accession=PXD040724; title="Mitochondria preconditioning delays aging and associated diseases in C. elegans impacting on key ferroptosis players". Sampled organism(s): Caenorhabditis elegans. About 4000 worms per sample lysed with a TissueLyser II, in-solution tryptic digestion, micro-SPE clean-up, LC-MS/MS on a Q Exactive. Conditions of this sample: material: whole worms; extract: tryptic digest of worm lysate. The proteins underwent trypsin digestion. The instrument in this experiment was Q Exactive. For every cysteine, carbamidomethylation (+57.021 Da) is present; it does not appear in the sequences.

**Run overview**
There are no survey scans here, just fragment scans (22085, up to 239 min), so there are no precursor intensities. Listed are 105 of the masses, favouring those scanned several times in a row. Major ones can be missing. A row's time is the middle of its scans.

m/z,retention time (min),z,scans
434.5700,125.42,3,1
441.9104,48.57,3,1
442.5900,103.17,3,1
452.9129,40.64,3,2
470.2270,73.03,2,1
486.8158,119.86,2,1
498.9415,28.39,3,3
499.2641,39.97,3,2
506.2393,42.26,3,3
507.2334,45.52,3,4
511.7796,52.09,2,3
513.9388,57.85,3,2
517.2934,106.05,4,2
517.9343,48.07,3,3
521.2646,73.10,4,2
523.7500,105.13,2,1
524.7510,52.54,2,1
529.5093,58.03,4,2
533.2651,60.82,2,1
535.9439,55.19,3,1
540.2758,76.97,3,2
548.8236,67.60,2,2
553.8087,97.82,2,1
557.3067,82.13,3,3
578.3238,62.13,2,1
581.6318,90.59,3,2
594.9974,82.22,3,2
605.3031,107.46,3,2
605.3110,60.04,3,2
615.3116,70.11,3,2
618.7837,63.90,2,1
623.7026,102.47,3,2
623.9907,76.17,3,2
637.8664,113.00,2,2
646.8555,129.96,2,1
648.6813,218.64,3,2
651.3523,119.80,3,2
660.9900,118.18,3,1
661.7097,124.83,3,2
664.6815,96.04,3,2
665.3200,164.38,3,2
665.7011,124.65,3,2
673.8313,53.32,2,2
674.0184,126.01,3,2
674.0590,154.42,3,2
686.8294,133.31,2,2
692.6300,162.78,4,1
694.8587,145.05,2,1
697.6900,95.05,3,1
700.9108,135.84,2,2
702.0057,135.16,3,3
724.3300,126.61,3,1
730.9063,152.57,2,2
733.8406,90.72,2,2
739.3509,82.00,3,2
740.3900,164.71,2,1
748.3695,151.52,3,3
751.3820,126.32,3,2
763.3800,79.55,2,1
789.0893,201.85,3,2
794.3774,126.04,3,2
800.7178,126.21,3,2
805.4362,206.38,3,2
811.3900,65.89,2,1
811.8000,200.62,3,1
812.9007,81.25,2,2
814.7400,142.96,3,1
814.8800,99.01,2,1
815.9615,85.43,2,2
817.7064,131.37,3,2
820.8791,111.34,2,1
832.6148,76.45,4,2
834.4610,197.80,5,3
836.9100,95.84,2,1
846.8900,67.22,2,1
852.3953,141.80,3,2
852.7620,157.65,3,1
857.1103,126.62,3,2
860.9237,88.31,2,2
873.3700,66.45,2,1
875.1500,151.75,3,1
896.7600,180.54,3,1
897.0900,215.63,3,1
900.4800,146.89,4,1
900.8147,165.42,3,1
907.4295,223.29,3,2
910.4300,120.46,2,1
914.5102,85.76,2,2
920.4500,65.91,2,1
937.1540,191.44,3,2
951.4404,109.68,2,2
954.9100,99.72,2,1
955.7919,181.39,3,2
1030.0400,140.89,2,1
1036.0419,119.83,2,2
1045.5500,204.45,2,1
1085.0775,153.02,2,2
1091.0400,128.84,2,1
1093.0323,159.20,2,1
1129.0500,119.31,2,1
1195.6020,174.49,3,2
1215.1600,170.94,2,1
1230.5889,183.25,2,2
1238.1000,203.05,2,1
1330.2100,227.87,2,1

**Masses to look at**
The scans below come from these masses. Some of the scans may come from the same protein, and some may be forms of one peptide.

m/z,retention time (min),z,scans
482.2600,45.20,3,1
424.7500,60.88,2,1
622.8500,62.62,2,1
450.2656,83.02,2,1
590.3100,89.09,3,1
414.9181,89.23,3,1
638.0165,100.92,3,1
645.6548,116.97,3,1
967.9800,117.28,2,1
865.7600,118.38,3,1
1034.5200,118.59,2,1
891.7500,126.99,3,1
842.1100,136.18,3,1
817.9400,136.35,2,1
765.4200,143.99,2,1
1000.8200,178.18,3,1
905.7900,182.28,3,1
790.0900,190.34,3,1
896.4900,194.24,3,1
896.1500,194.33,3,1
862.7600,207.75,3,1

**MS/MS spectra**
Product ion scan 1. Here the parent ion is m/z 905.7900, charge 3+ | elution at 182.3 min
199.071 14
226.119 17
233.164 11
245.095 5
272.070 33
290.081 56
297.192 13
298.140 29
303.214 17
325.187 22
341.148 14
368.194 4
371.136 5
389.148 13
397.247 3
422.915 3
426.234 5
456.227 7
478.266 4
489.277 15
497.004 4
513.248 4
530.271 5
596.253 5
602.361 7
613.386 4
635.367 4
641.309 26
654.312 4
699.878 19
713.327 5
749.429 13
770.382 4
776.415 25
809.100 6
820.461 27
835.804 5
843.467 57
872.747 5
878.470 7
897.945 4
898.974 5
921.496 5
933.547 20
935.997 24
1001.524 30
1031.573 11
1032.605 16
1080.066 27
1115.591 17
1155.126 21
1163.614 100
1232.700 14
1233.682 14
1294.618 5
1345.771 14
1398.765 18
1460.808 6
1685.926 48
Fragment matches: int(QP) (226.119), b2-H2O (272.070), b2 (290.081), y2 (303.214), int(VPAG) (325.187), int(PQD) (341.148), b3-H2O (371.136), b3 (389.148), int(PAGVM) (456.227), y4 (489.277), int(PAGVMG) (513.248), b6-H2O (596.253), y5 (602.361), int(PQDIAE) (654.312), b7 (713.327), y6 (749.429), y23^3 (809.100), y7 (820.461), y15^2 (843.467), y16-NH3^2 (898.974), y8 (933.547), y17^2 (935.997), y18^2 (1001.524), y22^2 (1163.614), y11 (1232.700), y12 (1345.771), y13 (1460.808), y15 (1685.926)
ID: ECVPAGVMGQPQDIAEVIAFLADRK via the M+1 peak, 99%

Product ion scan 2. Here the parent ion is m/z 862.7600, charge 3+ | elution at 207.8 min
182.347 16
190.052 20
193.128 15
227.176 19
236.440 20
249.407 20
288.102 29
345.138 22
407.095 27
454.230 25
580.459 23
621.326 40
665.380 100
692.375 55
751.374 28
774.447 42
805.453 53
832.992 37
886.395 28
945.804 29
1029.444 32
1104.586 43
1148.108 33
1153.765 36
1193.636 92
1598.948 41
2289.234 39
Fragment matches: int(PQDI) (454.230), y5 (621.326), y6 (692.375), y7 (805.453), b10 (1029.444), y10 (1104.586)
ID: ECVPAGVMGQPQDIAEVIAFLADR, 60%

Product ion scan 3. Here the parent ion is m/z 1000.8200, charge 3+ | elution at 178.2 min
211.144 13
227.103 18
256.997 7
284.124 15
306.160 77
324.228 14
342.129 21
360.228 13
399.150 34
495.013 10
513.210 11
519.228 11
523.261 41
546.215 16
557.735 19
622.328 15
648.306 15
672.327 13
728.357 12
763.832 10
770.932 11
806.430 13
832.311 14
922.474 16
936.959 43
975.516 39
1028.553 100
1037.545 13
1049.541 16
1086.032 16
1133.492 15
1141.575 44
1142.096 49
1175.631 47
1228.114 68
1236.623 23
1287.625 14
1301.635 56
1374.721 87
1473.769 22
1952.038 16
Fragment matches: nothing assigned
ID: unknown

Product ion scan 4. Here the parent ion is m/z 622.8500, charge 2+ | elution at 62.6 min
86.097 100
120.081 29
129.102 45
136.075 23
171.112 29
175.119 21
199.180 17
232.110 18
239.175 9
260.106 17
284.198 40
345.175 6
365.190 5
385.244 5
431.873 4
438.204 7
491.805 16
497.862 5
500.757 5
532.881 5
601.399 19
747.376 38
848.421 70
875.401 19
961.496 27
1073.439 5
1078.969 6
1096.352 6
Fragment matches: imm L/I (86.097), b2 (171.112), y1 (175.119), b3 (284.198), y8-H2O^2 (365.190), int(IITG) (385.244), y8 (747.376), y9 (848.421), y10 (961.496)
ID: VAIITGSSNGIGR, 90%

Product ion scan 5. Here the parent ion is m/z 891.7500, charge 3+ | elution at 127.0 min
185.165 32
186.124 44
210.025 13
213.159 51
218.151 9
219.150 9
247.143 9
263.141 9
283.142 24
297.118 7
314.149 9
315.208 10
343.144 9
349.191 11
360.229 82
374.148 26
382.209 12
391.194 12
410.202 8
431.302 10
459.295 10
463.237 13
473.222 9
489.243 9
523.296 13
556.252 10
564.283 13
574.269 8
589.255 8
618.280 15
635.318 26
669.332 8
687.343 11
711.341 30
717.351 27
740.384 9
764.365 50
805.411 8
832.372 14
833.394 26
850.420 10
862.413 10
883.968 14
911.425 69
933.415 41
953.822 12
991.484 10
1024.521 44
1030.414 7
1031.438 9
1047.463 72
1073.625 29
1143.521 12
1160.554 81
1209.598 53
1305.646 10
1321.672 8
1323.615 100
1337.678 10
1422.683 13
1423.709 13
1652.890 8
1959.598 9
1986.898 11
Fragment matches: nothing assigned
ID: unknown

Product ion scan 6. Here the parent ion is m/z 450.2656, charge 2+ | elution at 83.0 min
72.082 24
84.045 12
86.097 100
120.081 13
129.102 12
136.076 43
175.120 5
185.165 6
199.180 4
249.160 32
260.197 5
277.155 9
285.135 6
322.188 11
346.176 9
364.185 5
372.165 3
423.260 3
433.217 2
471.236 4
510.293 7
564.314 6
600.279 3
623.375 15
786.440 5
Fragment matches: imm L/I (86.097), y1-H2O (129.102), imm Y (136.076), a2 (249.160), y2 (260.197), b2 (277.155), int(YLS-H2O) (346.176), int(YLS) (364.185), y3 (423.260), y4 (510.293), y5 (623.375), y6 (786.440)
ID: LYLSYIK, 45%; alternatively LYISYLK, 45%
The I/L forms fit the peaks equally well.
Probably mixed in: HFSVEGQLEFR (3+, m/z 450.23): y1 (175.120), b2 (285.135), y2 (322.188), b3 (372.165), b4 (471.236), y4 (564.314), b5 (600.279)

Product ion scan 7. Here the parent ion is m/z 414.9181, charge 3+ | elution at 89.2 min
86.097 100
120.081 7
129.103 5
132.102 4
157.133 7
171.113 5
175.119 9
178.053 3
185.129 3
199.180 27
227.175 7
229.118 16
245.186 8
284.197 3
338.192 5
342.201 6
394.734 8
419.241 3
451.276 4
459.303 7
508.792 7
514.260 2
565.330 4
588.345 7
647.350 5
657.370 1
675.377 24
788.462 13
Fragment matches: imm L/I (86.097), y1 (175.119), a2 (199.180), b2 (227.175), int(LD) (229.118), y6^2 (338.192), b3 (342.201), y7^2 (394.734), y8^2 (451.276), y4 (459.303), y9^2 (508.792), y10^2 (565.330), y5 (588.345), y6-H2O (657.370), y6 (675.377), y7 (788.462)
ID: LLDLLSEGVKR, 99%

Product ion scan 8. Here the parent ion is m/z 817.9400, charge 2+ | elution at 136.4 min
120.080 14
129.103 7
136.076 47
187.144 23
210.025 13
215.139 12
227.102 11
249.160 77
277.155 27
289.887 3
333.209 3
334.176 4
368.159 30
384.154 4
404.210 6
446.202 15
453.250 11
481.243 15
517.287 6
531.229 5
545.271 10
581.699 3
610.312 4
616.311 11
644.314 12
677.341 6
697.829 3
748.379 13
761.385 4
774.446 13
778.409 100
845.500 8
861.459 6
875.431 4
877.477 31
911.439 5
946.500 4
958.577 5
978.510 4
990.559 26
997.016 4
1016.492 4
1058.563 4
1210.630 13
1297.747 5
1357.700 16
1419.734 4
Fragment matches: nothing assigned
ID: not identified

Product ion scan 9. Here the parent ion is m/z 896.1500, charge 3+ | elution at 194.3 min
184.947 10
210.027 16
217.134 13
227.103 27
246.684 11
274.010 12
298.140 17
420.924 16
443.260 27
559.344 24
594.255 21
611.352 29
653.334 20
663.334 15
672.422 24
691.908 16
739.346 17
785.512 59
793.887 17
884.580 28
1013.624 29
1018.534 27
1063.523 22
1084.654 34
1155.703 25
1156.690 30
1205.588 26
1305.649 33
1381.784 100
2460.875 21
Fragment matches: int(PE) (227.103), int(PEA) (298.140), b4 (443.260), y5 (559.344), int(PFYAD) (594.255), b6 (611.352), b12^2 (653.334), y6 (672.422), y7 (785.512), y8 (884.580), y9 (1013.624), b9 (1018.534), y10 (1084.654), y11 (1155.703), b12 (1305.649), y13 (1381.784)
ID: NKLSPAPFYADTPEAAEVLLADLLK, 90%

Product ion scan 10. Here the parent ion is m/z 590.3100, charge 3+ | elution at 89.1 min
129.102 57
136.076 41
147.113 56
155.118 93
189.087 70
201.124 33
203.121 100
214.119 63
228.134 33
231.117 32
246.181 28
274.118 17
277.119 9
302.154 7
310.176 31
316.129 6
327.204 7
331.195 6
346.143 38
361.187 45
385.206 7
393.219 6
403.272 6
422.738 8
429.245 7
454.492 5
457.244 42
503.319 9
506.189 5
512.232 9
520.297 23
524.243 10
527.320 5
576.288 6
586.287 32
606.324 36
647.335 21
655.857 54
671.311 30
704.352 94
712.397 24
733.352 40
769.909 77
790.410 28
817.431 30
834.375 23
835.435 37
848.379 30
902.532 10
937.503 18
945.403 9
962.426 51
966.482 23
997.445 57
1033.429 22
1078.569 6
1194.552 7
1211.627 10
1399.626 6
Fragment matches: y1-H2O (129.102), y1 (147.113), a2 (203.121), b2 (231.117), y2 (246.181), b3 (346.143), int(DIVG) (385.206), y5 (503.319), y10^2 (520.297), y12^2 (606.324), y13-NH3^2 (647.335), y13^2 (655.857), y14^2 (712.397), y15^2 (769.909), y16^2 (835.435), y9 (902.532), y12 (1211.627)
ID: VMDIVGDHNATLTGVVK, 90%
Probably mixed in: AIYYFYGER (2+, m/z 591.28): y4 (524.243), y5 (671.311), y6 (834.375), y7 (997.445)

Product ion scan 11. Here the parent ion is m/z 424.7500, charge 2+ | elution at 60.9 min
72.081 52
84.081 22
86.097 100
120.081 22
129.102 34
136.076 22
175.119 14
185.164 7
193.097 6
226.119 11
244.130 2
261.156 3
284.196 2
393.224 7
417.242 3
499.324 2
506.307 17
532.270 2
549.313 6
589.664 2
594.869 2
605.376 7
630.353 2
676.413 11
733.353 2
Fragment matches: imm V (72.081), imm L/I (86.097), imm F (120.081), y1 (175.119), b3-H2O (226.119), b3 (244.130), int(AVL) (284.196), y3 (393.224), y4 (506.307), y5 (605.376), y6 (676.413)
ID: ATAVLFAR, 90%

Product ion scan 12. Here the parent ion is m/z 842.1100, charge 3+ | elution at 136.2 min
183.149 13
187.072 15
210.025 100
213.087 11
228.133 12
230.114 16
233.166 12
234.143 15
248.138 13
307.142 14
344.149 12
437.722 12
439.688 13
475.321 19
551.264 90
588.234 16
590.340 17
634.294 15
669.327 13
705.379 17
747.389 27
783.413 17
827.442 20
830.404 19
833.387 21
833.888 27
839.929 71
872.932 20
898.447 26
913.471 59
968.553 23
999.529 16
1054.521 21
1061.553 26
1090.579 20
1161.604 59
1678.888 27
Fragment matches: y2 (234.143), y4 (475.321), y5 (590.340), y6 (705.379), b8-H2O (827.442), y15^2 (839.929), y16^2 (913.471), y10 (1161.604), y15 (1678.888)
ID: IGTQQGLFPSSFVTNQLDDLKSK via the M+1 peak, 85%

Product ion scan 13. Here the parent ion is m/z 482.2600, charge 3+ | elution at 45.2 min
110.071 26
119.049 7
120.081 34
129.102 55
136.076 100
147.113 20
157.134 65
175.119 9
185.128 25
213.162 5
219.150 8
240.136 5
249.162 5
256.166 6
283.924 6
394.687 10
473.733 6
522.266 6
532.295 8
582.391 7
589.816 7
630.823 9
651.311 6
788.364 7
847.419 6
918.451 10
Fragment matches: y1-H2O (129.102), y1 (147.113), a2 (157.134), b2 (185.128), b3 (256.166), y12^2 (630.823), y7 (847.419), y8 (918.451)
ID: AIAASLADAEKQEK, 90%

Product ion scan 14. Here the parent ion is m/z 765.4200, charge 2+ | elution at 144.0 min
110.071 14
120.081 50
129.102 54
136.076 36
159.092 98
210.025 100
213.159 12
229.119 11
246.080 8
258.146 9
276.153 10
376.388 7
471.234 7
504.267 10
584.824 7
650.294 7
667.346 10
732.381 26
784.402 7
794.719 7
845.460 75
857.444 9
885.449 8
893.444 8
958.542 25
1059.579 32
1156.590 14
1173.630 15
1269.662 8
Fragment matches: y1-H2O (129.102), imm W (159.092), int(LV) (213.159), int(VE) (229.119), y2-H2O (258.146), y2 (276.153), b4 (471.234), y4 (504.267), b6-H2O (667.346), y6 (732.381), y7 (845.460), y8 (958.542), y9 (1059.579), y10-NH3 (1156.590), y10 (1173.630)
ID: LGWNTILVEDIEK, 90%

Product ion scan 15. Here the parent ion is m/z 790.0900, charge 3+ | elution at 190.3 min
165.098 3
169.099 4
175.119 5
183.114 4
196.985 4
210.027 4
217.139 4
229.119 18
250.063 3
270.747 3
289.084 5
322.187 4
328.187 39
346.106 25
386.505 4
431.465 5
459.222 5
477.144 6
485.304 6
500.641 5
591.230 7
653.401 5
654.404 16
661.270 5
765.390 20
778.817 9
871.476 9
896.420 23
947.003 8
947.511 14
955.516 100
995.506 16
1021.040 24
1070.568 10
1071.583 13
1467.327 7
Fragment matches: int(PA) (169.099), y1 (175.119), b2 (229.119), b3 (328.187), b4 (459.222), y14^2 (871.476), y16-NH3^2 (947.003), y16-NH3^2+i (947.511), y16^2 (955.516), y17^2 (1021.040), y18^2 (1070.568)
ID: IDVMPAGFINIFLNTDYLRR, 90%

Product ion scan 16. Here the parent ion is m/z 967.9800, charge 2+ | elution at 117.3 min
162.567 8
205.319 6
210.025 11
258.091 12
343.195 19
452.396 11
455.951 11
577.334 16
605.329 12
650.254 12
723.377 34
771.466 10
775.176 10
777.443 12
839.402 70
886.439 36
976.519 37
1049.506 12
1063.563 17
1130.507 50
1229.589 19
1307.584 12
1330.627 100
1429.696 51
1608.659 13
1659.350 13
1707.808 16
Fragment matches: b3 (343.195), a5 (577.334), b5 (605.329), y7 (723.377), y8 (886.439), b9 (1049.506), y10 (1130.507), y11 (1229.589), y12 (1330.627), y13 (1429.696), y15 (1707.808)
ID: KVDYVTVEDYGSSIFGR, 99%

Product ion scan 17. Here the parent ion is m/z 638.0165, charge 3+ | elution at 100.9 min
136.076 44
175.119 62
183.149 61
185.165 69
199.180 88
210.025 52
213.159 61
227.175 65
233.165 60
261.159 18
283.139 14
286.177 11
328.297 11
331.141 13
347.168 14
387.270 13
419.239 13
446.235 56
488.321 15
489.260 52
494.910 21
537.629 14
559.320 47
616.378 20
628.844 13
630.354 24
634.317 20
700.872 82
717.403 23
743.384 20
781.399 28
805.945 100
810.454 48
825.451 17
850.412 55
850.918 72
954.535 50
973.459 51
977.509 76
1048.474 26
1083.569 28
Fragment matches: nothing assigned
ID: unidentified

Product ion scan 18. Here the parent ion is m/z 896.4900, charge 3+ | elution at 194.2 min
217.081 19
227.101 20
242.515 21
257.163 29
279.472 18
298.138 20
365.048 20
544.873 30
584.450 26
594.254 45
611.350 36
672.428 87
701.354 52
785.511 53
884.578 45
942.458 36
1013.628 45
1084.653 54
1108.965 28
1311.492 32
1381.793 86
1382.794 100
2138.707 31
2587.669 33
Fragment matches: int(DT) (217.081), int(PE) (227.101), int(PEA) (298.138), int(PFYAD) (594.254), b6 (611.350), y6 (672.428), y7 (785.511), y8 (884.578), b18-H2O^2 (942.458), y9 (1013.628), y10 (1084.653), y13 (1381.793), y13+i (1382.794)
ID: NKLSPAPFYADTPEAAEVLLADLLK via the M+1 peak, 90%

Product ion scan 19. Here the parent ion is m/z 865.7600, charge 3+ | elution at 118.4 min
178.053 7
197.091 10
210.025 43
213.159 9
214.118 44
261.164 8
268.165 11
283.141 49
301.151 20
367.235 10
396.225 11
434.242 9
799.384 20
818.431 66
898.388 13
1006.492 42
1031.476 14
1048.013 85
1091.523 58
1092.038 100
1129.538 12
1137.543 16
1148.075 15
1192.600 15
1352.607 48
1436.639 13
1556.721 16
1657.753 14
Fragment matches: b2-NH3 (197.091), int(LV) (213.159), b2 (214.118), int(PGL) (268.165), b3-H2O (283.141), b3 (301.151), int(PGLV) (367.235), b4-H2O (396.225), y7 (818.431), y9 (1006.492), y21^2 (1048.013), y22^2 (1091.523), y10 (1137.543), y23^2 (1148.075), y13 (1352.607), y15 (1556.721), y16 (1657.753)
ID: VNSISPGLVATGFGSAMGMPEETSKK, 90%

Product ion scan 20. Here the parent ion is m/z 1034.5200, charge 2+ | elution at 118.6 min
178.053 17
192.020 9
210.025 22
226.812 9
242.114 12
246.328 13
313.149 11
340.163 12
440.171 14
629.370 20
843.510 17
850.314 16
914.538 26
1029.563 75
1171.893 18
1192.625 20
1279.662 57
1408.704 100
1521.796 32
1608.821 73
Fragment matches: b3-H2O (242.114), b4-H2O (313.149), y5 (629.370), y7 (843.510), y8 (914.538), y9 (1029.563), y10 (1192.625), y11 (1279.662), y12 (1408.704), y13 (1521.796), y14 (1608.821)
ID: TGTAQSIESYDATLNLNLR via the M+1 peak, 98%

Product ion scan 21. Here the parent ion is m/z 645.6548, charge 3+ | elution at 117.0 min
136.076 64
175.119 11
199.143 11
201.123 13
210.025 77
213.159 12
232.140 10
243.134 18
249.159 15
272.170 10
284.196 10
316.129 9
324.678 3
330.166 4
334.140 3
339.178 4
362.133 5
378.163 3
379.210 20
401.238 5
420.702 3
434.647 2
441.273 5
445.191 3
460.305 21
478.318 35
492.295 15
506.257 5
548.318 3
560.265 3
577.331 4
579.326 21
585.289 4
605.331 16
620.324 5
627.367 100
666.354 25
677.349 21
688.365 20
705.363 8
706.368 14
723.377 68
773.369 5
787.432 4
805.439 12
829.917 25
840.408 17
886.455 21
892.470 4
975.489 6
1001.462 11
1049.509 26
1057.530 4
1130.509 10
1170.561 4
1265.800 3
Same neutral mass as scan 16, at another charge and at about the same time. Recurring here: that scan's b5, b9, y7, y8 and y10.
Fragment matches: imm Y (136.076), y1 (175.119), int(VT) (201.123), y2 (232.140), y6-H2O^2 (324.678), int(TVE) (330.166), int(VDY) (378.163), y3 (379.210), int(TVED) (445.191), y4 (492.295), b4 (506.257), a5 (577.331), y5 (579.326), b5 (605.331), y6 (666.354), b6-H2O (688.365), y7-H2O (705.363), b6 (706.368), y7 (723.377), b7-H2O (787.432), b7 (805.439), y8 (886.455), y9 (1001.462), b9 (1049.509), y10 (1130.509)
ID: KVDYVTVEDYGSSIFGR, 99%

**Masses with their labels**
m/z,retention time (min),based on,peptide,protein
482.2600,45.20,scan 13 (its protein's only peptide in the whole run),AIAASLADAEKQEK,stam-1 (rests on one peptide)
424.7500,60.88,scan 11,ATAVLFAR,"DeHydrogenases, Short chain (Q18946)"
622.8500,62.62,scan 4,VAIITGSSNGIGR,"DeHydrogenases, Short chain (Q18946)"
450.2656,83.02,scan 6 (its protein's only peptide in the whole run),LYLSYIK (I or L uncertain),C29E4.12 (rests on one peptide)
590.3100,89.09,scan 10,VMDIVGDHNATLTGVVK,YitH/HolE acetyltransferase (GNAT) domain-containing protein (Q965J1)
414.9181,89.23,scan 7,LLDLLSEGVKR,rars-1
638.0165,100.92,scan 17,unknown,-
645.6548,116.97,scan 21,KVDYVTVEDYGSSIFGR,rars-1
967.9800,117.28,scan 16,KVDYVTVEDYGSSIFGR,rars-1
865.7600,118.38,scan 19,VNSISPGLVATGFGSAMGMPEETSKK,"DeHydrogenases, Short chain (Q18946)"
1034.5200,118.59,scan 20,TGTAQSIESYDATLNLNLR via the M+1 peak,"DeHydrogenases, Short chain (Q18946)"
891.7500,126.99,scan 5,unknown,-
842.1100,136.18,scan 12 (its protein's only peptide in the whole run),IGTQQGLFPSSFVTNQLDDLKSK via the M+1 peak,stam-1 (rests on one peptide)
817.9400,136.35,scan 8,unknown,-
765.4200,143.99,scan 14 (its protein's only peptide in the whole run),LGWNTILVEDIEK,bigr-1 (rests on one peptide)
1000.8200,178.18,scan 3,unknown,-
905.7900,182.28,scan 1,ECVPAGVMGQPQDIAEVIAFLADRK via the M+1 peak,"DeHydrogenases, Short chain (Q18946)"
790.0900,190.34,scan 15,IDVMPAGFINIFLNTDYLRR,rars-1
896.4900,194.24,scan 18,NKLSPAPFYADTPEAAEVLLADLLK via the M+1 peak,YitH/HolE acetyltransferase (GNAT) domain-containing protein (Q965J1)
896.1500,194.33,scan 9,NKLSPAPFYADTPEAAEVLLADLLK,YitH/HolE acetyltransferase (GNAT) domain-containing protein (Q965J1)
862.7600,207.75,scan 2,ECVPAGVMGQPQDIAEVIAFLADR (uncertain),"DeHydrogenases, Short chain (Q18946), if the peptide is right"

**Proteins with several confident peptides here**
- Scans 1, 4, 11, 19 and 20: 5 peptides of DeHydrogenases, Short chain (CELE_D1054.8, Q18946). These scans cover residues 8-28, 105-123, 187-212 and 222-246 of its 278 residues. Scan 2 may belong here too.
- Scans 7, 15, 16 and 21: 3 peptides of Probable arginine--tRNA ligase, cytoplasmic (rars-1, Q19825). These scans cover residues 116-132, 207-226 and 516-526 of its 713 residues.
- Scans 9, 10 and 18: 2 peptides of YitH/HolE acetyltransferase (GNAT) domain-containing protein (CELE_T24A6.20, Q965J1). These scans cover residues 99-115 and 216-240 of its 309 residues.
- Scans 12 and 13: 2 peptides of Signal transducing adapter molecule 1 (stam-1, O01498). These scans cover residues 181-194 and 261-283 of its 457 residues.